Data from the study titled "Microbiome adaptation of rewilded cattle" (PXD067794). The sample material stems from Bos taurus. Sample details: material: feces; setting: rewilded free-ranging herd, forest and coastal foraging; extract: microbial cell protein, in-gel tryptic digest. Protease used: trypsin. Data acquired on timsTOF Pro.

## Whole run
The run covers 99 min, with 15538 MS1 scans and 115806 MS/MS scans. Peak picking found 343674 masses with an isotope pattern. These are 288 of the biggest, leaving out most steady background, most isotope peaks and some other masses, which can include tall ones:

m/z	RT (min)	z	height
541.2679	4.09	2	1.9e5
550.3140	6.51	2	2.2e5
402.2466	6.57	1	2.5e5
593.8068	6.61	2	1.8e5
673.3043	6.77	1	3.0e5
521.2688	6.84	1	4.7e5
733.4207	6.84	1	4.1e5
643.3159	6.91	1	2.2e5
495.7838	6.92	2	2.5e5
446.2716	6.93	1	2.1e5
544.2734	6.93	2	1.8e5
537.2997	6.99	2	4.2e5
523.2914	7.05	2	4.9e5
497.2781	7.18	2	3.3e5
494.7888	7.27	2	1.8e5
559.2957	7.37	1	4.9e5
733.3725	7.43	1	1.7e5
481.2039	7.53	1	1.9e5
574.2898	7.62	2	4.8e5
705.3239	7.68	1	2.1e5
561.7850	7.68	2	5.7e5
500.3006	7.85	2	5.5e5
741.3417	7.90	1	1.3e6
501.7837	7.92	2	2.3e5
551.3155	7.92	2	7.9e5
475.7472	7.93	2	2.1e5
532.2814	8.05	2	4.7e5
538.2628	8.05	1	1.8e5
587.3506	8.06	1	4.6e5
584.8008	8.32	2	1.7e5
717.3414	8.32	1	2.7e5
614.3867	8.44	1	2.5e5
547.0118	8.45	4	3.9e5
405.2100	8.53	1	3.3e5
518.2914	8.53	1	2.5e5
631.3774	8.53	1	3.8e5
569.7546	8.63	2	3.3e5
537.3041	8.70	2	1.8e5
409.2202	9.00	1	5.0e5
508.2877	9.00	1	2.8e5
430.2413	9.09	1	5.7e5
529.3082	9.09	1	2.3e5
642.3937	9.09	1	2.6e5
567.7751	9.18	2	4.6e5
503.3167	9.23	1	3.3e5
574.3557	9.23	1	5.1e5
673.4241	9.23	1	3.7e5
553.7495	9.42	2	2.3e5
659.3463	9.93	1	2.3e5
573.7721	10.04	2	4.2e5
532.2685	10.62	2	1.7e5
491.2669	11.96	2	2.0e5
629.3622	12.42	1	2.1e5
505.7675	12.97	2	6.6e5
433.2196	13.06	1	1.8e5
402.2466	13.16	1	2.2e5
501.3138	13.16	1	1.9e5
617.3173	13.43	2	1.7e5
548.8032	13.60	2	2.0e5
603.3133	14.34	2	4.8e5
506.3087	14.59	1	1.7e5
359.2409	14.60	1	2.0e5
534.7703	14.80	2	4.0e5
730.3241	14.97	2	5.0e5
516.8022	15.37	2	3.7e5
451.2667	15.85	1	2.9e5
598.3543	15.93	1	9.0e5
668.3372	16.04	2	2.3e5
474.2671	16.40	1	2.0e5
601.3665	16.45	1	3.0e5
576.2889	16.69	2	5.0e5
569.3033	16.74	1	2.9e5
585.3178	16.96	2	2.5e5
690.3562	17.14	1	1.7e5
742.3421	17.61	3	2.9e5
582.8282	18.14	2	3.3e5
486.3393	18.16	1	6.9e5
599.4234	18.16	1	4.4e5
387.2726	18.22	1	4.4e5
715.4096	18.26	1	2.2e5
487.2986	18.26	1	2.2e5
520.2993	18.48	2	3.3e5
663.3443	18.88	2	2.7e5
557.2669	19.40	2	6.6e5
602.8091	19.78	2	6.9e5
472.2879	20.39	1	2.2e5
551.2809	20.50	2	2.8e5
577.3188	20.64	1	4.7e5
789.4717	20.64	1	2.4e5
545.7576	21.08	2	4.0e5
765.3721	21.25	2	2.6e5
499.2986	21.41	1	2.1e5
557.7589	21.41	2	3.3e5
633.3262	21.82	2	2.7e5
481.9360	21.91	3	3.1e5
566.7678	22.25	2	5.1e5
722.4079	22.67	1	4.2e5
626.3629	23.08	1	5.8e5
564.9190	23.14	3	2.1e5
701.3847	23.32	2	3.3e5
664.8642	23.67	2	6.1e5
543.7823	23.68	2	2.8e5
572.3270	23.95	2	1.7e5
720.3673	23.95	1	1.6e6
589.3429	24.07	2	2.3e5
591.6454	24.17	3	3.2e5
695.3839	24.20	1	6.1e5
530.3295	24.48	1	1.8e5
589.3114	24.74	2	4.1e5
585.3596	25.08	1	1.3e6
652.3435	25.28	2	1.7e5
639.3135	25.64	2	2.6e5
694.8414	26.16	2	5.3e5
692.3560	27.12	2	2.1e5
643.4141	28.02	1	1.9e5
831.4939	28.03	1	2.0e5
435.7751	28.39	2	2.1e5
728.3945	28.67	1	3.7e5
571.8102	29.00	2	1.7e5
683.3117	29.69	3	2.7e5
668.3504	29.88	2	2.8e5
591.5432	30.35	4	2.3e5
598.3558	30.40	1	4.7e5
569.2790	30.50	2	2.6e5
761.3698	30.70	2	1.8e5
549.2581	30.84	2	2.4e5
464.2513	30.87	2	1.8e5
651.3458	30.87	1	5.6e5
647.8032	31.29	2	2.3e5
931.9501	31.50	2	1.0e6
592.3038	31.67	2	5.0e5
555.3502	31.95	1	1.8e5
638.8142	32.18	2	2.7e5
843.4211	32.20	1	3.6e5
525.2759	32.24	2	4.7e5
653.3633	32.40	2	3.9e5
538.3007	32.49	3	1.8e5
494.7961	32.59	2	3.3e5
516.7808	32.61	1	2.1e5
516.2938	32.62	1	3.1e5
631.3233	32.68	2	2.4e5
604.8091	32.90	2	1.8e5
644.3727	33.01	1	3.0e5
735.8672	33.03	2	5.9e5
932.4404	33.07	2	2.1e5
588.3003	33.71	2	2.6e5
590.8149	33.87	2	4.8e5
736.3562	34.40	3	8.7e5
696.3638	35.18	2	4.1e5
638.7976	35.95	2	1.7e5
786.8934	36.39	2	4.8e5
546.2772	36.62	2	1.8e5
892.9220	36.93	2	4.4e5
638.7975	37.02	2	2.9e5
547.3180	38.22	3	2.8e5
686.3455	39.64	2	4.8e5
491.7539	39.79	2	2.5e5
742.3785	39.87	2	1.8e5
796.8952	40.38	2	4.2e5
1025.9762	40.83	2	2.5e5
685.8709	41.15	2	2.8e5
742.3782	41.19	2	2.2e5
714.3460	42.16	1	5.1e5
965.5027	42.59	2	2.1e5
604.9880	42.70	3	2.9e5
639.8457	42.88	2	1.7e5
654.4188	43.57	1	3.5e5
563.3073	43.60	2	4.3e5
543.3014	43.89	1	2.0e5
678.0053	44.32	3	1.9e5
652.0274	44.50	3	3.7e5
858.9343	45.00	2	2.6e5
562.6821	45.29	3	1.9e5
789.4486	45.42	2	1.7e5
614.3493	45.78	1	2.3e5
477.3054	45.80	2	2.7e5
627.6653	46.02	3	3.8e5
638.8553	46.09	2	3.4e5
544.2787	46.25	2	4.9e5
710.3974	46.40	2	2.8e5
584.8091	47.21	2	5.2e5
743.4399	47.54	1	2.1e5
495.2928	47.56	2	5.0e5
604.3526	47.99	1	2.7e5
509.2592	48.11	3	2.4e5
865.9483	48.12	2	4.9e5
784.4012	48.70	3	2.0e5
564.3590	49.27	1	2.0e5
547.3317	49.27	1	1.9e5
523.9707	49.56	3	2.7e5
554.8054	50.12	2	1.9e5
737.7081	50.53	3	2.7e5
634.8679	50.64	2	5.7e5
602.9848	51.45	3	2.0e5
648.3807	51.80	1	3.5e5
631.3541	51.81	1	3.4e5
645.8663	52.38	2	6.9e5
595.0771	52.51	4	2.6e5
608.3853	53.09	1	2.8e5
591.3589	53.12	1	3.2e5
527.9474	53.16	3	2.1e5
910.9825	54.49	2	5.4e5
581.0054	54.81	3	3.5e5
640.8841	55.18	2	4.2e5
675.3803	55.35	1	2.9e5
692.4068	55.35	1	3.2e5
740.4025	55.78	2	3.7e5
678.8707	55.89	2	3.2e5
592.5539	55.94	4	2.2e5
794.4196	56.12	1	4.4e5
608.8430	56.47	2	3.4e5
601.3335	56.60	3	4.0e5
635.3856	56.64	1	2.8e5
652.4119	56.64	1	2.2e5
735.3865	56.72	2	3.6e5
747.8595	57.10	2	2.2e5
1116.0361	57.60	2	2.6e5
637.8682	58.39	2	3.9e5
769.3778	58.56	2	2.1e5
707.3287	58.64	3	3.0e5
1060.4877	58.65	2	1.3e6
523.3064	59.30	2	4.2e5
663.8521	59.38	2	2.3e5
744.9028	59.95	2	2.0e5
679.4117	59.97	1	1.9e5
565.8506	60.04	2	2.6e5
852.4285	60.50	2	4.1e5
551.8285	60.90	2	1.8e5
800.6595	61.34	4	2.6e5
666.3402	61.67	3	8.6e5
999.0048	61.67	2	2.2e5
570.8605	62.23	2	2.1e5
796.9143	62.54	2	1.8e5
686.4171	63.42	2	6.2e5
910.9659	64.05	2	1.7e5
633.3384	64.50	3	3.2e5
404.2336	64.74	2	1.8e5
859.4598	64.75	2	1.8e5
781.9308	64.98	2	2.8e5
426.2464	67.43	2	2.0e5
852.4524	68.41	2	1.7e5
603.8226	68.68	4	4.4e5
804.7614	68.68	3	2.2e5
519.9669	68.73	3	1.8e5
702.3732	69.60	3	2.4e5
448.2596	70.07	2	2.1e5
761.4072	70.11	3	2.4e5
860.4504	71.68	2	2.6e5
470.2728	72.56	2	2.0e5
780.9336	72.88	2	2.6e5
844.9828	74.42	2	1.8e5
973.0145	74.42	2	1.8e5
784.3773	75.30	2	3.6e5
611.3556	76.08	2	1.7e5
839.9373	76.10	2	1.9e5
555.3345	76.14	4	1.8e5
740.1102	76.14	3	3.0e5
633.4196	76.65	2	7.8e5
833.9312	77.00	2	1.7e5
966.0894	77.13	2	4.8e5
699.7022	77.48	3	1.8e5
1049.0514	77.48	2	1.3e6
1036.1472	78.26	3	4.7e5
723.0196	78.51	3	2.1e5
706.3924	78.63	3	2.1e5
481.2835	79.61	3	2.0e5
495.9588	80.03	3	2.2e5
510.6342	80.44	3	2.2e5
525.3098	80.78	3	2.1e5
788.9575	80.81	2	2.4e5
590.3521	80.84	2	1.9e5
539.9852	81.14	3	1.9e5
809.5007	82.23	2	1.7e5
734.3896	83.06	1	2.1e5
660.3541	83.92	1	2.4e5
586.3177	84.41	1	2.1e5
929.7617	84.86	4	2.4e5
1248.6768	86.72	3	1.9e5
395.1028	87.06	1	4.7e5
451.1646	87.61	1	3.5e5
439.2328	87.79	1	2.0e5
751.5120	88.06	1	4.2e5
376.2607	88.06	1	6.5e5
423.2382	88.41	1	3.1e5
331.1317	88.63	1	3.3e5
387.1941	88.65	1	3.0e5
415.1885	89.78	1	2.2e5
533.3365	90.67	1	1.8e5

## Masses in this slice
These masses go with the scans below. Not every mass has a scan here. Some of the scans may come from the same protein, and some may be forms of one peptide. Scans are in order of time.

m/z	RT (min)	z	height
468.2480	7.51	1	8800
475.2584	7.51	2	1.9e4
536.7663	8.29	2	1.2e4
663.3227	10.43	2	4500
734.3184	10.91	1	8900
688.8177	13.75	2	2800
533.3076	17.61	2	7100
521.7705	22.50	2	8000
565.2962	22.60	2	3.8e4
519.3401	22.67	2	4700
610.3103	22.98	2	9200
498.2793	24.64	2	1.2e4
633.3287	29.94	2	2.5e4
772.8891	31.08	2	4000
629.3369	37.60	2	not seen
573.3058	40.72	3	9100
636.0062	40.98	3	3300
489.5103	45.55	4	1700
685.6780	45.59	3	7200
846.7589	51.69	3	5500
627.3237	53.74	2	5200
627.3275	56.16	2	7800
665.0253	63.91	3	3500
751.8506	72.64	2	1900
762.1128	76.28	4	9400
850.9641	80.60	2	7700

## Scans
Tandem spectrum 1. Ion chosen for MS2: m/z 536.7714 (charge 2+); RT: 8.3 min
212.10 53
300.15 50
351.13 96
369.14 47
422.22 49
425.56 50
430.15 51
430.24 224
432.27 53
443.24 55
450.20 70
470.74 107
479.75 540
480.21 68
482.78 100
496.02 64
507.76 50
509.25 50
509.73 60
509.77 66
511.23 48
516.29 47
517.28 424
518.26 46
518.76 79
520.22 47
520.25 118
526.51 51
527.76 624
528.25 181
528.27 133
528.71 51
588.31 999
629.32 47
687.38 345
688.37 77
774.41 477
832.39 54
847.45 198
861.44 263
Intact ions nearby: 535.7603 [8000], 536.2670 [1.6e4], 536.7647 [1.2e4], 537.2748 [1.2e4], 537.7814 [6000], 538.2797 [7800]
Candidate sequences:
1. NPSSVASSPAR [firm, 99%]
From: BRI3 binding protein (BRI3BP, F6QPX6)
Interpreted peaks:
212.10 53 b2
300.15 50 unknown
351.13 96 unknown
369.14 47 b4-17
422.22 49 y9-18^2
425.56 50 unknown
430.15 51 unknown
430.24 224 y4
432.27 53 unknown
443.24 55 unknown
450.20 70 unknown
470.74 107 unknown
479.75 540 y10^2
480.21 68 unknown
482.78 100 unknown
496.02 64 unknown
507.76 50 unknown
509.25 50 unknown
509.73 60 unknown
509.77 66 unknown
511.23 48 unknown
516.29 47 unknown
517.28 424 y5
518.26 46 unknown
518.76 79 unknown
520.22 47 unknown
520.25 118 unknown
526.51 51 unknown
527.76 624 unknown
528.25 181 unknown
528.27 133 unknown
528.71 51 unknown
588.31 999 y6
629.32 47 unknown
687.38 345 y7
688.37 77 unknown
774.41 477 y8
832.39 54 unknown
847.45 198 unknown
861.44 263 y9

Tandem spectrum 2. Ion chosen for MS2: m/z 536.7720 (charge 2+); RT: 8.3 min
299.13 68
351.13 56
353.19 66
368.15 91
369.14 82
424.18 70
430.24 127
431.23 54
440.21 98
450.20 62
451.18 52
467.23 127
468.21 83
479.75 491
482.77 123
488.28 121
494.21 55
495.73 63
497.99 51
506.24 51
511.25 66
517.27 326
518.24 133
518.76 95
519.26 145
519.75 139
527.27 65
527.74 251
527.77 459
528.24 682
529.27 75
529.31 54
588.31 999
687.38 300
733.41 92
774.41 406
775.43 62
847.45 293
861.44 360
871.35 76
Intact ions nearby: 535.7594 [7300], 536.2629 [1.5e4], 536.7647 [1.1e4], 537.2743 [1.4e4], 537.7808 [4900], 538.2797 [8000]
The same precursor as scan 1 and at about the same time. Recurring here: that scan's y4, y5, y6, y7, y8, y9 and y10^2.
Candidate sequences:
1. NPSSVASSPAR [firm, 99%]
From: BRI3 binding protein (BRI3BP, F6QPX6)
Interpreted peaks:
299.13 68 b3
351.13 56 unknown
353.19 66 unknown
368.15 91 b4-18
369.14 82 b4-17
424.18 70 unknown
430.24 127 y4
431.23 54 y9^2
440.21 98 unknown
450.20 62 unknown
451.18 52 unknown
467.23 127 b5-18
468.21 83 b5-17
479.75 491 y10^2
482.77 123 unknown
488.28 121 unknown
494.21 55 unknown
495.73 63 unknown
497.99 51 unknown
506.24 51 unknown
511.25 66 unknown
517.27 326 y5
518.24 133 unknown
518.76 95 unknown
519.26 145 unknown
519.75 139 unknown
527.27 65 unknown
527.74 251 unknown
527.77 459 p-18^2
528.24 682 unknown
529.27 75 internal-PSSVAS
529.31 54 unknown
588.31 999 y6
687.38 300 y7
733.41 92 unknown
774.41 406 y8
775.43 62 unknown
847.45 293 unknown
861.44 360 y9
871.35 76 unknown

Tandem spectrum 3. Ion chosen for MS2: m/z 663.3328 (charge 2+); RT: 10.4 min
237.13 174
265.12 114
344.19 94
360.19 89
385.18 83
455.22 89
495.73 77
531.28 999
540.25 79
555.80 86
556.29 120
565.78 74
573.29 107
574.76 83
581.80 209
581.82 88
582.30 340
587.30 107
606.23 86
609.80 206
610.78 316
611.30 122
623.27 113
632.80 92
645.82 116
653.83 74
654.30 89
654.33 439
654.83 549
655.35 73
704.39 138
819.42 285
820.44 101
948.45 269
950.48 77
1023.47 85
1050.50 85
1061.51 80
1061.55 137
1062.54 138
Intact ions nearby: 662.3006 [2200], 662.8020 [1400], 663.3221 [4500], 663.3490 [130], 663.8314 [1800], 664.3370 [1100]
Candidate sequences:
1. YTLEDQKATEK [firm, 99%]
From: GTPase, IMAP family member 4 (GIMAP4, A0AAF6DMA5)
Interpreted peaks:
237.13 174 unknown
265.12 114 b2
344.19 94 y6-17^2
360.19 89 unknown
385.18 83 unknown
455.22 89 unknown
495.73 77 unknown
531.28 999 y9^2
540.25 79 unknown
555.80 86 unknown
556.29 120 unknown
565.78 74 unknown
573.29 107 y10-17^2
574.76 83 unknown
581.80 209 y10^2
581.82 88 unknown
582.30 340 unknown
587.30 107 unknown
606.23 86 unknown
609.80 206 unknown
610.78 316 unknown
611.30 122 unknown
623.27 113 unknown
632.80 92 unknown
645.82 116 unknown
653.83 74 unknown
654.30 89 unknown
654.33 439 p-18^2
654.83 549 p-18^2 iso1
655.35 73 unknown
704.39 138 y6
819.42 285 y7
820.44 101 unknown
948.45 269 unknown
950.48 77 unknown
1023.47 85 unknown
1050.50 85 unknown
1061.51 80 unknown
1061.55 137 y9
1062.54 138 unknown

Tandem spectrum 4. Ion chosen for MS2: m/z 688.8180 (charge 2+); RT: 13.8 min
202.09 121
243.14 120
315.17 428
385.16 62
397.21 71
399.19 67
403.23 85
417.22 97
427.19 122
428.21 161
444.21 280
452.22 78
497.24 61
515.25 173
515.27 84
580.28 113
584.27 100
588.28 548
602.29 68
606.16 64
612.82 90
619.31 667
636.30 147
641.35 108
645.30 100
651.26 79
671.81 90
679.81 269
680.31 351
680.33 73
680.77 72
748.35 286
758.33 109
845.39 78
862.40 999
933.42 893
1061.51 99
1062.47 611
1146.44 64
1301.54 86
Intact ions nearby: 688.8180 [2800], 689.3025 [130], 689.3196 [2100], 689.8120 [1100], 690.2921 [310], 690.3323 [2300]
Candidate sequences:
1. SNIEANESEEVR [firm, 99%]
From: Calpain small subunit 1 (CAPNS1, P13135)
Interpreted peaks:
202.09 121 b2
243.14 120 unknown
315.17 428 b3
385.16 62 unknown
397.21 71 unknown
399.19 67 unknown
403.23 85 y3
417.22 97 unknown
427.19 122 b4-17
428.21 161 unknown
444.21 280 b4
452.22 78 unknown
497.24 61 b5-18
515.25 173 b5
515.27 84 unknown
580.28 113 unknown
584.27 100 unknown
588.28 548 y10^2
602.29 68 unknown
606.16 64 unknown
612.82 90 unknown
619.31 667 y5
636.30 147 y11-18^2
641.35 108 unknown
645.30 100 y11^2
651.26 79 unknown
671.81 90 unknown
679.81 269 p-18^2
680.31 351 p-17^2
680.33 73 unknown
680.77 72 unknown
748.35 286 y6
758.33 109 b7
845.39 78 unknown
862.40 999 y7
933.42 893 y8
1061.51 99 unknown
1062.47 611 y9
1146.44 64 unknown
1301.54 86 unknown

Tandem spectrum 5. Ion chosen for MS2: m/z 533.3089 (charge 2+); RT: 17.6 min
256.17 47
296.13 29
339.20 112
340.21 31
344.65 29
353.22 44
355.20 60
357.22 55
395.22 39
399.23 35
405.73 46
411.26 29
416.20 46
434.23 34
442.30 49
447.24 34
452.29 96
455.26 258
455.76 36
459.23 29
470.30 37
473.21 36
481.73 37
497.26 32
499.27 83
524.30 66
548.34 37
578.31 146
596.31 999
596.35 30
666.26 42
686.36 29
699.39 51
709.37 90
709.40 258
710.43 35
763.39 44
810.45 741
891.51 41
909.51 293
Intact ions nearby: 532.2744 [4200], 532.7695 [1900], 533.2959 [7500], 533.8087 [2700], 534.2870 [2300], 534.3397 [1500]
Candidate sequences: no reliable match

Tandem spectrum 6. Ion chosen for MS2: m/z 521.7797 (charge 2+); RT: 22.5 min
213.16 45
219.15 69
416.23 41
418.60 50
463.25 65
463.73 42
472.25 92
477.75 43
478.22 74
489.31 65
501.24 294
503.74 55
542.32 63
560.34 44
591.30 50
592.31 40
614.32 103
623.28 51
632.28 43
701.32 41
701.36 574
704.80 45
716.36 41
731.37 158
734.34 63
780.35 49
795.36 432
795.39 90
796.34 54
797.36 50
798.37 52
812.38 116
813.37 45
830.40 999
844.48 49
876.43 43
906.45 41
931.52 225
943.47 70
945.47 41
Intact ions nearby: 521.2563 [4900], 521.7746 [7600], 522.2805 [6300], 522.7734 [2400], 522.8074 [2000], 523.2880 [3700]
Candidate sequences:
1. VLESLDRPN [firm, 99%]
From: BRI3 binding protein (BRI3BP, F6QPX6)
Interpreted peaks:
213.16 45 b2
219.15 69 unknown
416.23 41 unknown
418.60 50 unknown
463.25 65 y8-18^2
463.73 42 y8-17^2
472.25 92 y8^2
477.75 43 unknown
478.22 74 unknown
489.31 65 unknown
501.24 294 y4
503.74 55 unknown
542.32 63 b5
560.34 44 unknown
591.30 50 unknown
592.31 40 unknown
614.32 103 y5
623.28 51 unknown
632.28 43 unknown
701.32 41 unknown
701.36 574 y6
704.80 45 unknown
716.36 41 unknown
731.37 158 unknown
734.34 63 unknown
780.35 49 unknown
795.36 432 unknown
795.39 90 unknown
796.34 54 unknown
797.36 50 unknown
798.37 52 unknown
812.38 116 y7-18
813.37 45 y7-17
830.40 999 y7
844.48 49 unknown
876.43 43 unknown
906.45 41 unknown
931.52 225 unknown
943.47 70 y8
945.47 41 unknown

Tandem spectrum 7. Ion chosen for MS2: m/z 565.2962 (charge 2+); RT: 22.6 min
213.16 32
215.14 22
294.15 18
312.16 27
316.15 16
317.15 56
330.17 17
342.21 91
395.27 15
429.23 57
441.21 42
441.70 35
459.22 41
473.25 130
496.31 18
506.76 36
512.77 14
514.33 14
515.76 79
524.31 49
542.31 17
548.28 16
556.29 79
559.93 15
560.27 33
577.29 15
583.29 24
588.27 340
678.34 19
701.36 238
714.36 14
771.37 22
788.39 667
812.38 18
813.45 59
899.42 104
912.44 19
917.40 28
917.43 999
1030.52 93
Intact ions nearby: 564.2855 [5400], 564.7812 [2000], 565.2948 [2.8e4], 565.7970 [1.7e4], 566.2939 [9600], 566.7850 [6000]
Against scan 6, this peptide measures about 87.03 Da heavier. The peaks in common include scan 6's b2 and b5. Shifted by that mass: that scan's y4 to 588.27 (y5 here), y5 to 701.36 (y6 here), y6 to 788.39 (y7 here), y7 to 917.43 (y8 here), y8 to 1030.52 (y9 here).
Candidate sequences:
1. VLESLDRPNS [firm, 99%]
From: BRI3 binding protein (BRI3BP, F6QPX6)
Interpreted peaks:
213.16 32 b2
215.14 22 unknown
294.15 18 unknown
312.16 27 internal-LES-18
316.15 16 internal-SLD
317.15 56 y3
330.17 17 internal-LES
342.21 91 b3
395.27 15 unknown
429.23 57 b4
441.21 42 unknown
441.70 35 unknown
459.22 41 y8^2
473.25 130 y4
496.31 18 unknown
506.76 36 y9-18^2
512.77 14 b9^2
514.33 14 a5
515.76 79 y9^2
524.31 49 b5-18
542.31 17 b5
548.28 16 unknown
556.29 79 p-18^2
559.93 15 unknown
560.27 33 unknown
577.29 15 unknown
583.29 24 unknown
588.27 340 y5
678.34 19 unknown
701.36 238 y6
714.36 14 unknown
771.37 22 y7-17
788.39 667 y7
812.38 18 unknown
813.45 59 b7
899.42 104 y8-18
912.44 19 unknown
917.40 28 unknown
917.43 999 y8
1030.52 93 y9

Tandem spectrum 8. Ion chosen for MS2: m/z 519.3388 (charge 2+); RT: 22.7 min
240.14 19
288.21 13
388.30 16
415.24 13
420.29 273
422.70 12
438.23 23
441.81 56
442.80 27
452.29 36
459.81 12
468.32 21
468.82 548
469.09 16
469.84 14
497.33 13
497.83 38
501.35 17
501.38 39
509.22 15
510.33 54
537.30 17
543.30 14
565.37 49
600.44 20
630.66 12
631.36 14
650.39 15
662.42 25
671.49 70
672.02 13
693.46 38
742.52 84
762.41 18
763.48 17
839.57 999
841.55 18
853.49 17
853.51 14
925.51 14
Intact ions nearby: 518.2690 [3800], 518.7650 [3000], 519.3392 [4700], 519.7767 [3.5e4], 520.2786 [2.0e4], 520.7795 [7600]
Candidate sequences:
1. TPIQPLLKK [good, 90%]
From: Na-K-Cl cotransporter (O18978)
Interpreted peaks:
240.14 19 unknown
288.21 13 unknown
388.30 16 unknown
415.24 13 unknown
420.29 273 y7^2
422.70 12 unknown
438.23 23 unknown
441.81 56 unknown
442.80 27 unknown
452.29 36 internal-IQPL
459.81 12 unknown
468.32 21 unknown
468.82 548 y8^2
469.09 16 unknown
469.84 14 unknown
497.33 13 unknown
497.83 38 unknown
501.35 17 unknown
501.38 39 y4
509.22 15 unknown
510.33 54 p-18^2
537.30 17 b5
543.30 14 unknown
565.37 49 unknown
600.44 20 unknown
630.66 12 unknown
631.36 14 unknown
650.39 15 b6
662.42 25 internal-PIQPLL
671.49 70 unknown
672.02 13 unknown
693.46 38 unknown
742.52 84 unknown
762.41 18 unknown
763.48 17 unknown
839.57 999 y7
841.55 18 unknown
853.49 17 unknown
853.51 14 unknown
925.51 14 unknown

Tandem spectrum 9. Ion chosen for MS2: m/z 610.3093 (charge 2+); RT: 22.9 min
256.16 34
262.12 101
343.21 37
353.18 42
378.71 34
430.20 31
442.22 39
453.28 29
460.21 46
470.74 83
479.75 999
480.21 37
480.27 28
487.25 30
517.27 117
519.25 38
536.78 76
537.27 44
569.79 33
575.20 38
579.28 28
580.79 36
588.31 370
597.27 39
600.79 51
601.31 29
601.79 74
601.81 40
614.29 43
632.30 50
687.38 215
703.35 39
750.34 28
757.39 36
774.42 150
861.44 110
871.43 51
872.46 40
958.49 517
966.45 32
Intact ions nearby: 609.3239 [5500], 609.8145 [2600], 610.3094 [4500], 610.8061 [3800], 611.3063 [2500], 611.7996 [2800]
Relative to scan 2, this peptide measures about 147.07 Da heavier. Recurring here: that scan's y5, y6, y7, y8, y9 and y10^2.
Candidate sequences:
1. FNPSSVASSPAR [firm, 99%]
From: BRI3 binding protein (BRI3BP, F6QPX6)
Interpreted peaks:
256.16 34 unknown
262.12 101 b2
343.21 37 y3
353.18 42 unknown
378.71 34 unknown
430.20 31 unknown
442.22 39 unknown
453.28 29 unknown
460.21 46 unknown
470.74 83 y10-18^2
479.75 999 y10^2
480.21 37 unknown
480.27 28 unknown
487.25 30 unknown
517.27 117 y5
519.25 38 unknown
536.78 76 y11^2
537.27 44 unknown
569.79 33 unknown
575.20 38 unknown
579.28 28 unknown
580.79 36 unknown
588.31 370 y6
597.27 39 unknown
600.79 51 unknown
601.31 29 p-18^2
601.79 74 p-17^2
601.81 40 p-18^2 iso1
614.29 43 b6-18
632.30 50 b6
687.38 215 y7
703.35 39 b7
750.34 28 unknown
757.39 36 y8-17
774.42 150 y8
861.44 110 y9
871.43 51 unknown
872.46 40 unknown
958.49 517 y10
966.45 32 unknown

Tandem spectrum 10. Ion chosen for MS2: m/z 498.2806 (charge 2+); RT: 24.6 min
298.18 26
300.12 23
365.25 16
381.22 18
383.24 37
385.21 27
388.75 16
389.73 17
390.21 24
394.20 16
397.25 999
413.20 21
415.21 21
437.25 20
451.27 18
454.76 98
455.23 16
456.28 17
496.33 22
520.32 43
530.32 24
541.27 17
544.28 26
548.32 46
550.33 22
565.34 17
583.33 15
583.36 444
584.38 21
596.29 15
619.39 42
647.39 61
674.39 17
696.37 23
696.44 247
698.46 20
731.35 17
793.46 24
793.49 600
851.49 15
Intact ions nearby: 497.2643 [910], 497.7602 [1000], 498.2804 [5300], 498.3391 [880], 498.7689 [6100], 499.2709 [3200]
Candidate sequences:
1. SDPLSLHVK [firm, 99%]
From: CEACAM8 protein (CEACAM8, Q0VCE8)
Interpreted peaks:
298.18 26 unknown
300.12 23 b3
365.25 16 unknown
381.22 18 unknown
383.24 37 y3
385.21 27 unknown
388.75 16 unknown
389.73 17 unknown
390.21 24 unknown
394.20 16 unknown
397.25 999 y7^2
413.20 21 b4
415.21 21 unknown
437.25 20 internal-SLHV
451.27 18 internal-LSLH
454.76 98 y8^2
455.23 16 unknown
456.28 17 unknown
496.33 22 y4
520.32 43 unknown
530.32 24 unknown
541.27 17 unknown
544.28 26 unknown
548.32 46 internal-PLSLH
550.33 22 unknown
565.34 17 y5-18
583.33 15 unknown
583.36 444 y5
584.38 21 unknown
596.29 15 unknown
619.39 42 unknown
647.39 61 internal-PLSLHV
674.39 17 unknown
696.37 23 unknown
696.44 247 y6
698.46 20 unknown
731.35 17 unknown
793.46 24 unknown
793.49 600 y7
851.49 15 unknown

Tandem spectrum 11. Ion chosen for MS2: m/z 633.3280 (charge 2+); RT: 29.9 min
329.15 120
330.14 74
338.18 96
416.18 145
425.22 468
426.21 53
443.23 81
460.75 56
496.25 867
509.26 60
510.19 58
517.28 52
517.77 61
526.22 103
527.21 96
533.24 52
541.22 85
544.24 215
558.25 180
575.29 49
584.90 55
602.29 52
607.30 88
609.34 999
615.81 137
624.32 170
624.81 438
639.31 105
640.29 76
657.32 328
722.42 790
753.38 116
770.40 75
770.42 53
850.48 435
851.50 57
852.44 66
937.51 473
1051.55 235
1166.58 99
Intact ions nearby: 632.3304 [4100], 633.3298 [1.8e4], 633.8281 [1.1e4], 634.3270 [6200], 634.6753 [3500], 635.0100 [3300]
Candidate sequences:
1. VDNSQLIASYR [firm, 99%]
From: CEACAM8 protein (CEACAM8, Q0VCE8)
Interpreted peaks:
329.15 120 b3
330.14 74 internal-NSQ
338.18 96 y2
416.18 145 b4
425.22 468 y3
426.21 53 unknown
443.23 81 internal-NSQL
460.75 56 y8-17^2
496.25 867 y4
509.26 60 unknown
510.19 58 unknown
517.28 52 y9-18^2
517.77 61 y9-17^2
526.22 103 b5-18
527.21 96 b5-17
533.24 52 unknown
541.22 85 unknown
544.24 215 b5
558.25 180 unknown
575.29 49 y10-17^2
584.90 55 unknown
602.29 52 unknown
607.30 88 unknown
609.34 999 y5
615.81 137 unknown
624.32 170 p-18^2
624.81 438 p-17^2
639.31 105 b6-18
640.29 76 b6-17
657.32 328 b6
722.42 790 y6
753.38 116 b7-17
770.40 75 b7
770.42 53 unknown
850.48 435 y7
851.50 57 unknown
852.44 66 unknown
937.51 473 y8
1051.55 235 y9
1166.58 99 y10

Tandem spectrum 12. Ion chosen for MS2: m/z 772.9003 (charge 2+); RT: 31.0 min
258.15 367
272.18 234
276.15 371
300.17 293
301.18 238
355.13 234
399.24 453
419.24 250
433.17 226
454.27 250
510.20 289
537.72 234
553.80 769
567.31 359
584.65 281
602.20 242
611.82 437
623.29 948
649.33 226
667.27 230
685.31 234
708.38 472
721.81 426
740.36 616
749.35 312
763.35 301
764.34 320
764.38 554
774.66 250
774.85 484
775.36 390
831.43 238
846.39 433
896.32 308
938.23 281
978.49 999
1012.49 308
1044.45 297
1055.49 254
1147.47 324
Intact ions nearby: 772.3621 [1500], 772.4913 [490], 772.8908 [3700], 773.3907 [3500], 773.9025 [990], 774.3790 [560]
Candidate sequences:
1. [Gln->pyro-Glu]-QLVDKGPQYGTVEK [good, 90%]
From: Protein kinase C and casein kinase substrate in neurons 2 (PACSIN2, Q1RMR9)
Interpreted peaks:
258.15 367 unknown
272.18 234 unknown
276.15 371 y2
300.17 293 unknown
301.18 238 unknown
355.13 234 unknown
399.24 453 unknown
419.24 250 unknown
433.17 226 unknown
454.27 250 unknown
510.20 289 unknown
537.72 234 unknown
553.80 769 y10^2
567.31 359 b5
584.65 281 unknown
602.20 242 unknown
611.82 437 unknown
623.29 948 unknown
649.33 226 unknown
667.27 230 unknown
685.31 234 unknown
708.38 472 y13-18^2
721.81 426 unknown
740.36 616 unknown
749.35 312 unknown
763.35 301 unknown
764.34 320 unknown
764.38 554 p-17^2
774.66 250 unknown
774.85 484 unknown
775.36 390 unknown
831.43 238 b8-18
846.39 433 unknown
896.32 308 unknown
938.23 281 unknown
978.49 999 y9
1012.49 308 b9
1044.45 297 unknown
1055.49 254 unknown
1147.47 324 unknown

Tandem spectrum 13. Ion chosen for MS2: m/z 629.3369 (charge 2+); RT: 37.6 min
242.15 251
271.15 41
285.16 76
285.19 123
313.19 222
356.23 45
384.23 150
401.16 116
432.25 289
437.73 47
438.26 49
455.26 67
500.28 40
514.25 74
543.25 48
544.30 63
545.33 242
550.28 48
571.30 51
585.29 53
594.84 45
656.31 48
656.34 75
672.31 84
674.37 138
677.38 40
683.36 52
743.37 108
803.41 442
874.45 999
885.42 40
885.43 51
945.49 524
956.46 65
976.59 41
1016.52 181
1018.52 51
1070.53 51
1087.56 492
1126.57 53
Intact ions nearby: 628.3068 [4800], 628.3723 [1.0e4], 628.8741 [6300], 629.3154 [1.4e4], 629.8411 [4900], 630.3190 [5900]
Candidate sequences:
1. QLAAEEERRR [good, 85%]
From: Plectin (PLEC, A0A3Q1MRS3)
Interpreted peaks:
242.15 251 b2
271.15 41 unknown
285.16 76 unknown
285.19 123 a3
313.19 222 b3
356.23 45 a4
384.23 150 b4
401.16 116 unknown
432.25 289 unknown
437.73 47 y6^2
438.26 49 unknown
455.26 67 unknown
500.28 40 unknown
514.25 74 unknown
543.25 48 unknown
544.30 63 unknown
545.33 242 unknown
550.28 48 unknown
571.30 51 internal-EERR
585.29 53 unknown
594.84 45 unknown
656.31 48 unknown
656.34 75 unknown
672.31 84 unknown
674.37 138 unknown
677.38 40 unknown
683.36 52 unknown
743.37 108 unknown
803.41 442 unknown
874.45 999 y6
885.42 40 unknown
885.43 51 unknown
945.49 524 y7
956.46 65 unknown
976.59 41 unknown
1016.52 181 y8
1018.52 51 unknown
1070.53 51 unknown
1087.56 492 unknown
1126.57 53 unknown

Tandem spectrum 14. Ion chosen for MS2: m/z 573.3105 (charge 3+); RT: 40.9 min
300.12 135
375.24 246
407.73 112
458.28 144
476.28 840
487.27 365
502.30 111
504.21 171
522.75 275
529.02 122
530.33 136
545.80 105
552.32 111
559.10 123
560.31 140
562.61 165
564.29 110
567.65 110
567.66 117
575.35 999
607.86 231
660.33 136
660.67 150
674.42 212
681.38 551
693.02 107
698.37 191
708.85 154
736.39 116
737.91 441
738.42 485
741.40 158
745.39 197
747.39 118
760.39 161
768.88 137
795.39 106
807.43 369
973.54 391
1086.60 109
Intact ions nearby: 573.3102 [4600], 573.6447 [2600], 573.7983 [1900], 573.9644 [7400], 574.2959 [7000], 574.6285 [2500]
Candidate sequences:
1. NELM[Oxidation]KLPSDVVTTVR [firm, 99%]
From: Ornithine aminotransferase, mitochondrial (OAT, Q3ZCF5)
Interpreted peaks:
300.12 135 unknown
375.24 246 y3
407.73 112 unknown
458.28 144 y4-18
476.28 840 y4
487.27 365 y9^2
502.30 111 internal-LM[Oxidation]KL
504.21 171 b4
522.75 275 b9^2
529.02 122 unknown
530.33 136 unknown
545.80 105 unknown
552.32 111 unknown
559.10 123 unknown
560.31 140 unknown
562.61 165 unknown
564.29 110 unknown
567.65 110 unknown
567.66 117 unknown
575.35 999 y5
607.86 231 y11^2
660.33 136 unknown
660.67 150 unknown
674.42 212 y6
681.38 551 y12^2
693.02 107 unknown
698.37 191 unknown
708.85 154 unknown
736.39 116 unknown
737.91 441 y13^2
738.42 485 y13^2 iso1
741.40 158 unknown
745.39 197 b6
747.39 118 unknown
760.39 161 unknown
768.88 137 unknown
795.39 106 unknown
807.43 369 unknown
973.54 391 y9
1086.60 109 y10

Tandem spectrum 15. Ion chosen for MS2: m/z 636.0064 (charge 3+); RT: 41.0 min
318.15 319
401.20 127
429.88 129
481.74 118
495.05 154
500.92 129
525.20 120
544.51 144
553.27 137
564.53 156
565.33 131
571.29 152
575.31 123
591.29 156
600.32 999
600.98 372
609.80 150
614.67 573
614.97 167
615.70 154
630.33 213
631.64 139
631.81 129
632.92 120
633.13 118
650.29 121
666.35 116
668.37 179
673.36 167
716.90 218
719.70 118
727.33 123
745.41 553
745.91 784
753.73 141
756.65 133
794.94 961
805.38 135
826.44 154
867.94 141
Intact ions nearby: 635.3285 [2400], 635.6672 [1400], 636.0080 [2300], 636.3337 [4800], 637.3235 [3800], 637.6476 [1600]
Candidate sequences:
1. M[Oxidation]GIVGPEFKDKLLSAER [good, 90%]
From: Plectin (PLEC, A0A3Q1MRS3)
Interpreted peaks:
318.15 319 b3
401.20 127 internal-LSAE
429.88 129 unknown
481.74 118 unknown
495.05 154 unknown
500.92 129 unknown
525.20 120 unknown
544.51 144 unknown
553.27 137 unknown
564.53 156 unknown
565.33 131 unknown
571.29 152 b6
575.31 123 y5
591.29 156 unknown
600.32 999 unknown
600.98 372 unknown
609.80 150 b11^2
614.67 573 p-64^3
614.97 167 unknown
615.70 154 unknown
630.33 213 p-17^3
631.64 139 unknown
631.81 129 unknown
632.92 120 unknown
633.13 118 unknown
650.29 121 unknown
666.35 116 b12^2
668.37 179 y11^2
673.36 167 unknown
716.90 218 y12^2
719.70 118 unknown
727.33 123 unknown
745.41 553 y13^2
745.91 784 y13^2 iso1
753.73 141 unknown
756.65 133 unknown
794.94 961 y14^2
805.38 135 unknown
826.44 154 unknown
867.94 141 unknown

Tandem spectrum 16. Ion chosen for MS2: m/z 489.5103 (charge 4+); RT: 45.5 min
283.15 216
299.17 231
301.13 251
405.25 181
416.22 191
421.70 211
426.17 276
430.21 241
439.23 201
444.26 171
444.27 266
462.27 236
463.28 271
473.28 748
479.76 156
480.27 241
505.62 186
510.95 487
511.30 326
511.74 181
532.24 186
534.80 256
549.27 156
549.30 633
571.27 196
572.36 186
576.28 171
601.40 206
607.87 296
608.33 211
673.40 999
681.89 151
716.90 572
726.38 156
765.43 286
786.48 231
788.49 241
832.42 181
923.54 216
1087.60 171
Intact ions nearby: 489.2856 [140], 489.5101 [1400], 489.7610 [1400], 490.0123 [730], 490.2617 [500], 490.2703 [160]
Candidate sequences:
1. FYDPAFKYHLTVAQVR [firm, 99%]
From: glutamate carboxypeptidase II (FOLH1, F1MUP1)
Interpreted peaks:
283.15 216 unknown
299.17 231 internal-VAQ
301.13 251 internal-YH
405.25 181 unknown
416.22 191 unknown
421.70 211 unknown
426.17 276 b3
430.21 241 unknown
439.23 201 internal-FKY
444.26 171 internal-PAFK
444.27 266 unknown
462.27 236 y8^2
463.28 271 unknown
473.28 748 y4
479.76 156 unknown
480.27 241 unknown
505.62 186 unknown
510.95 487 unknown
511.30 326 unknown
511.74 181 unknown
532.24 186 unknown
534.80 256 y9-18^2
549.27 156 unknown
549.30 633 unknown
571.27 196 unknown
572.36 186 y5
576.28 171 b9-18^2
601.40 206 unknown
607.87 296 y10^2
608.33 211 unknown
673.40 999 y6
681.89 151 unknown
716.90 572 y12^2
726.38 156 unknown
765.43 286 y13^2
786.48 231 y7
788.49 241 unknown
832.42 181 b14-18^2
923.54 216 y8
1087.60 171 unknown

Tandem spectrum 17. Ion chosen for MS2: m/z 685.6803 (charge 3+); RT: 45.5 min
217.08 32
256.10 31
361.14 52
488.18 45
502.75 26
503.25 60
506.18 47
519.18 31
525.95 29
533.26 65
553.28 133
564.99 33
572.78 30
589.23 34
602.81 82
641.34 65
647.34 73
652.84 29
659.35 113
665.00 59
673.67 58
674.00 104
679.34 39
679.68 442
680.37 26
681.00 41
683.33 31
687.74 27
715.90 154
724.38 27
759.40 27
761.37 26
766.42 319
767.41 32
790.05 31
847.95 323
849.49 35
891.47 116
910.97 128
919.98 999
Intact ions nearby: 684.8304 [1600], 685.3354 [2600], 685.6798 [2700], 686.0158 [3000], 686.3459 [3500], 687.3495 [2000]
Candidate sequences:
1. DTGSYTLLVTKDDLQTER [firm, 99%]
From: CEACAM8 protein (CEACAM8, Q0VCE8)
Interpreted peaks:
217.08 32 b2
256.10 31 b3-18
361.14 52 b4
488.18 45 unknown
502.75 26 y8^2
503.25 60 unknown
506.18 47 b5-18
519.18 31 unknown
525.95 29 unknown
533.26 65 y4
553.28 133 y9^2
564.99 33 unknown
572.78 30 unknown
589.23 34 unknown
602.81 82 y10^2
641.34 65 unknown
647.34 73 y17^3
652.84 29 unknown
659.35 113 y11^2
665.00 59 unknown
673.67 58 unknown
674.00 104 unknown
679.34 39 unknown
679.68 442 p-18^3
680.37 26 unknown
681.00 41 unknown
683.33 31 unknown
687.74 27 unknown
715.90 154 y12^2
724.38 27 unknown
759.40 27 unknown
761.37 26 y6
766.42 319 y13^2
767.41 32 unknown
790.05 31 unknown
847.95 323 y14^2
849.49 35 unknown
891.47 116 y15^2
910.97 128 y16-18^2
919.98 999 y16^2

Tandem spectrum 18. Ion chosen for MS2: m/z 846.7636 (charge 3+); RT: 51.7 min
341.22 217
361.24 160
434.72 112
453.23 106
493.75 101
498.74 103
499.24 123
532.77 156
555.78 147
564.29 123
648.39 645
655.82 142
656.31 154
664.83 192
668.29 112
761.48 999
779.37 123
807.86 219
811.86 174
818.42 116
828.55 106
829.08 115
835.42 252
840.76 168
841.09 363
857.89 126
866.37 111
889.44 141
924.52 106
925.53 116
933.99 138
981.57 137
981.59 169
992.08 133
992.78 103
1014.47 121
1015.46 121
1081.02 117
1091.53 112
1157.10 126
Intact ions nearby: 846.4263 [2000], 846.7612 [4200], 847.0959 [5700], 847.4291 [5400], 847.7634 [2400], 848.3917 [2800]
Candidate sequences: unassigned

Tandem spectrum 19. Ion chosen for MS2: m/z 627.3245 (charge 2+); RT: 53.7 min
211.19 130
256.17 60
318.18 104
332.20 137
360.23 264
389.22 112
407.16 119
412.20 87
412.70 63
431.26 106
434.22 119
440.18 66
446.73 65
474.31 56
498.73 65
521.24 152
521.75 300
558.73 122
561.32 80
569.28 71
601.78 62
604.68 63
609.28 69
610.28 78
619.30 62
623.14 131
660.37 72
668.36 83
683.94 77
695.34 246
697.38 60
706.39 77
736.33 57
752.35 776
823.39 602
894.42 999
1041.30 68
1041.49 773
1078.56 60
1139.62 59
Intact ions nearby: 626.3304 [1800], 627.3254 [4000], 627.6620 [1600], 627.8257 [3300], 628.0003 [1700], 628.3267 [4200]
Candidate sequences:
1. IVFAAGNFW[Oxidation]GR [fair, 70%]
From: Ornithine aminotransferase, mitochondrial (OAT, Q3ZCF5), if the peptide is right
Interpreted peaks:
211.19 130 unknown
256.17 60 unknown
318.18 104 internal-VFA
332.20 137 unknown
360.23 264 b3
389.22 112 internal-VFAA
407.16 119 unknown
412.20 87 unknown
412.70 63 unknown
431.26 106 b4
434.22 119 y3
440.18 66 unknown
446.73 65 unknown
474.31 56 unknown
498.73 65 unknown
521.24 152 y9^2
521.75 300 unknown
558.73 122 unknown
561.32 80 unknown
569.28 71 unknown
601.78 62 unknown
604.68 63 unknown
609.28 69 unknown
610.28 78 unknown
619.30 62 unknown
623.14 131 unknown
660.37 72 unknown
668.36 83 unknown
683.94 77 unknown
695.34 246 unknown
697.38 60 unknown
706.39 77 unknown
736.33 57 unknown
752.35 776 y6
823.39 602 y7
894.42 999 y8
1041.30 68 unknown
1041.49 773 y9
1078.56 60 unknown
1139.62 59 unknown

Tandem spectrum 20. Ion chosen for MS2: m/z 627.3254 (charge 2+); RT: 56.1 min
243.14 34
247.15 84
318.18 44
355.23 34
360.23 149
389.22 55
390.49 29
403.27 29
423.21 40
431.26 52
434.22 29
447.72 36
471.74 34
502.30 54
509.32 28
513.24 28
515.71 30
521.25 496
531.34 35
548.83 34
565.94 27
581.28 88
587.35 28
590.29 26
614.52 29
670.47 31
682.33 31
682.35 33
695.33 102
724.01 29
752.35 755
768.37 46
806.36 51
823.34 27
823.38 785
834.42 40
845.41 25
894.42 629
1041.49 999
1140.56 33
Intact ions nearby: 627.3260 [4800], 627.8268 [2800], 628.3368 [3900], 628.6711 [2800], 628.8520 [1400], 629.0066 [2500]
Candidate sequences:
1. IVFAAGNFW[Oxidation]GR [fair, 70%]
From: Ornithine aminotransferase, mitochondrial (OAT, Q3ZCF5), if the peptide is right
Interpreted peaks:
243.14 34 unknown
247.15 84 unknown
318.18 44 internal-VFA
355.23 34 unknown
360.23 149 b3
389.22 55 internal-VFAA
390.49 29 unknown
403.27 29 a4
423.21 40 unknown
431.26 52 b4
434.22 29 y3
447.72 36 y8^2
471.74 34 unknown
502.30 54 b5
509.32 28 unknown
513.24 28 unknown
515.71 30 unknown
521.25 496 y9^2
531.34 35 unknown
548.83 34 unknown
565.94 27 unknown
581.28 88 y4
587.35 28 unknown
590.29 26 unknown
614.52 29 unknown
670.47 31 unknown
682.33 31 unknown
682.35 33 unknown
695.33 102 y5
724.01 29 unknown
752.35 755 y6
768.37 46 unknown
806.36 51 y7-17
823.34 27 unknown
823.38 785 y7
834.42 40 unknown
845.41 25 unknown
894.42 629 y8
1041.49 999 y9
1140.56 33 y10

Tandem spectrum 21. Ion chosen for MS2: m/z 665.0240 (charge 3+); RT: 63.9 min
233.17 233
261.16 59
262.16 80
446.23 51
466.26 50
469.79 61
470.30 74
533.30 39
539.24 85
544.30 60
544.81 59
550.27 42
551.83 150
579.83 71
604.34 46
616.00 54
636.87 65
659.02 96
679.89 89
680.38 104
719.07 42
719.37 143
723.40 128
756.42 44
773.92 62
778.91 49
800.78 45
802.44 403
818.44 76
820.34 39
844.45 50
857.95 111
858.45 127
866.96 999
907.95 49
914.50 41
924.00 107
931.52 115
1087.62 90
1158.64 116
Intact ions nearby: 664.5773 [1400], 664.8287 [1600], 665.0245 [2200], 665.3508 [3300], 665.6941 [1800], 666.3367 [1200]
Candidate sequences:
1. FLEGTSSIAGVLVDATKER [firm, 99%]
From: Plectin (PLEC, A0A3Q1MRS3)
Interpreted peaks:
233.17 233 a2
261.16 59 b2
262.16 80 unknown
446.23 51 unknown
466.26 50 y8^2
469.79 61 unknown
470.30 74 unknown
533.30 39 y4
539.24 85 unknown
544.30 60 y10^2
544.81 59 unknown
550.27 42 unknown
551.83 150 unknown
579.83 71 y11^2
604.34 46 y5
616.00 54 y18^3
636.87 65 unknown
659.02 96 p-18^3
679.89 89 y13^2
680.38 104 unknown
719.07 42 unknown
719.37 143 y6
723.40 128 y14^2
756.42 44 unknown
773.92 62 y15^2
778.91 49 unknown
800.78 45 unknown
802.44 403 y16^2
818.44 76 y7
820.34 39 unknown
844.45 50 unknown
857.95 111 y17-18^2
858.45 127 y17-17^2
866.96 999 y17^2
907.95 49 unknown
914.50 41 y8-17
924.00 107 unknown
931.52 115 y8
1087.62 90 y10
1158.64 116 y11

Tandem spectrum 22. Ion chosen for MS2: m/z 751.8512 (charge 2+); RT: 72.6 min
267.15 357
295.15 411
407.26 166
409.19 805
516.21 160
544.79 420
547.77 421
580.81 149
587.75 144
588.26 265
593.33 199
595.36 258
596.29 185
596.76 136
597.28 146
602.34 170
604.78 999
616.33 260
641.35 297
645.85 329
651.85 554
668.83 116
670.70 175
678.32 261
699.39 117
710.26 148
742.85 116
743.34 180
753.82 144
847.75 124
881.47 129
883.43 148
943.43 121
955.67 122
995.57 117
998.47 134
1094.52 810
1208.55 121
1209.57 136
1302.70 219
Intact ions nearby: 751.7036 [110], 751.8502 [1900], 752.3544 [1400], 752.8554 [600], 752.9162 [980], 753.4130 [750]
Candidate sequences:
1. FFNPDSW[Oxidation]ADLFK [speculative, 35%]
From: Tissue alpha-L-fucosidase (FUCA1, Q2KIM0), if the peptide is right
Interpreted peaks:
267.15 357 a2
295.15 411 b2
407.26 166 y3
409.19 805 b3
516.21 160 unknown
544.79 420 unknown
547.77 421 y9^2
580.81 149 unknown
587.75 144 unknown
588.26 265 unknown
593.33 199 y5
595.36 258 unknown
596.29 185 unknown
596.76 136 unknown
597.28 146 unknown
602.34 170 unknown
604.78 999 y10^2
616.33 260 unknown
641.35 297 unknown
645.85 329 unknown
651.85 554 unknown
668.83 116 unknown
670.70 175 unknown
678.32 261 y11^2
699.39 117 unknown
710.26 148 unknown
742.85 116 p-18^2
743.34 180 p-17^2
753.82 144 unknown
847.75 124 unknown
881.47 129 unknown
883.43 148 unknown
943.43 121 unknown
955.67 122 unknown
995.57 117 unknown
998.47 134 unknown
1094.52 810 y9
1208.55 121 y10
1209.57 136 unknown
1302.70 219 unknown

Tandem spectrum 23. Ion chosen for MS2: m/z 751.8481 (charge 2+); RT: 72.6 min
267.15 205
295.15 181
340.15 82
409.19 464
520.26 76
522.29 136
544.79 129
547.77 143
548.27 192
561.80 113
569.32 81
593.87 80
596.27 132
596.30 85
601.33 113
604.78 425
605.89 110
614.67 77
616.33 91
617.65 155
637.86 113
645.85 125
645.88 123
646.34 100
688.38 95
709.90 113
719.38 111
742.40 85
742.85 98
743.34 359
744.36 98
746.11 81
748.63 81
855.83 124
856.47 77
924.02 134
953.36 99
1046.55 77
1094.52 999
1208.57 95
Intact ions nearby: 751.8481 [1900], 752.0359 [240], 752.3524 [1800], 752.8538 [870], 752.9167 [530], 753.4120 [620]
Candidate sequences: no reliable match

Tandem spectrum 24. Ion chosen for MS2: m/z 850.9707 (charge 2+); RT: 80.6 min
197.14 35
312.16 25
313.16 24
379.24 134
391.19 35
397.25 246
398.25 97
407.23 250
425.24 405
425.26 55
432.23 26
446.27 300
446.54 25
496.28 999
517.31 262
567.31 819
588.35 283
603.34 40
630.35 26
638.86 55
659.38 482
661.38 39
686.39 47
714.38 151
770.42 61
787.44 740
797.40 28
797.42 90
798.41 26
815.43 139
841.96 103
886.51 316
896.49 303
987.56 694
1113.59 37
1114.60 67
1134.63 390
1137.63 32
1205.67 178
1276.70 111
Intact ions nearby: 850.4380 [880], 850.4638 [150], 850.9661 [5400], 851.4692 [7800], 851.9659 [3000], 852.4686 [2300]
Candidate sequences:
1. [Gln->pyro-Glu]-QISIAAFTVQAAAGTLR [firm, 99%]
From: glutamate carboxypeptidase II (FOLH1, F1MUP1)
Interpreted peaks:
197.14 35 unknown
312.16 25 b3
313.16 24 unknown
379.24 134 unknown
391.19 35 unknown
397.25 246 a4
398.25 97 unknown
407.23 250 b4-18
425.24 405 b4
425.26 55 unknown
432.23 26 unknown
446.27 300 y4
446.54 25 unknown
496.28 999 b5
517.31 262 y5
567.31 819 b6
588.35 283 y6
603.34 40 y12^2
630.35 26 y13-17^2
638.86 55 y13^2
659.38 482 y7
661.38 39 unknown
686.39 47 y14-18^2
714.38 151 b7
770.42 61 y8-17
787.44 740 y8
797.40 28 unknown
797.42 90 b8-18
798.41 26 b8-17
815.43 139 b8
841.96 103 p-18^2
886.51 316 y9
896.49 303 b9-18
987.56 694 y10
1113.59 37 b11
1114.60 67 unknown
1134.63 390 y11
1137.63 32 unknown
1205.67 178 y12
1276.70 111 y13

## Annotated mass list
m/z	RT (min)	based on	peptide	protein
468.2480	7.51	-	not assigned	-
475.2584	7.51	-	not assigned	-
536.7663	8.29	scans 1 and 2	NPSSVASSPAR	BRI3BP
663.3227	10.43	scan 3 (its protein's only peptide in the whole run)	YTLEDQKATEK	GIMAP4 (rests on one peptide)
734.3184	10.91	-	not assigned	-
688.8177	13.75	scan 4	SNIEANESEEVR	CAPNS1
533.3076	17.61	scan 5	not assigned	-
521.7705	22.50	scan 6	VLESLDRPN	BRI3BP
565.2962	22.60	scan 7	VLESLDRPNS	BRI3BP
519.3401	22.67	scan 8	TPIQPLLKK	Na-K-Cl cotransporter (O18978)
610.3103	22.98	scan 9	FNPSSVASSPAR	BRI3BP
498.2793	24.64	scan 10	SDPLSLHVK	CEACAM8
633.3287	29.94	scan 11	VDNSQLIASYR	CEACAM8
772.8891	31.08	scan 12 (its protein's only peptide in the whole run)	[Gln->pyro-Glu]-QLVDKGPQYGTVEK	PACSIN2 (rests on one peptide)
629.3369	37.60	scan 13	QLAAEEERRR	PLEC
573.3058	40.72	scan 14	NELM[Oxidation]KLPSDVVTTVR	OAT
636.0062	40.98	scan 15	M[Oxidation]GIVGPEFKDKLLSAER	PLEC
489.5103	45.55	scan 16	FYDPAFKYHLTVAQVR	FOLH1
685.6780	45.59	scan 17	DTGSYTLLVTKDDLQTER	CEACAM8
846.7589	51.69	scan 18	not assigned	-
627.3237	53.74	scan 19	IVFAAGNFW[Oxidation]GR (uncertain)	OAT, if the peptide is right
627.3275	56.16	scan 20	IVFAAGNFW[Oxidation]GR (uncertain)	OAT, if the peptide is right
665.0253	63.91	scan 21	FLEGTSSIAGVLVDATKER	PLEC
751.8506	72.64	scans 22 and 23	FFNPDSW[Oxidation]ADLFK (only a guess)	FUCA1, if the peptide is right
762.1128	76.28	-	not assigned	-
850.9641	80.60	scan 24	[Gln->pyro-Glu]-QISIAAFTVQAAAGTLR	FOLH1

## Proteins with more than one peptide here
- Scans 1, 2, 6, 7 and 9: 4 peptides of BRI3 binding protein (BRI3BP, F6QPX6). These scans cover residues 138-149 and 260-269 of its 270 residues.
- Scans 10, 11 and 17: 3 peptides of CEACAM8 protein (CEACAM8, Q0VCE8). These scans cover residues 73-83, 113-130 and 316-324 of its 365 residues.
- Scans 13, 15 and 21: 3 peptides of Plectin (PLEC, A0A3Q1MRS3). These scans cover residues 2141-2150, 4093-4111 and 4158-4174 of its 4712 residues.
- Scans 16 and 24: 2 peptides of glutamate carboxypeptidase II (FOLH1, F1MUP1). These scans cover residues 569-584 and 735-751 of its 754 residues.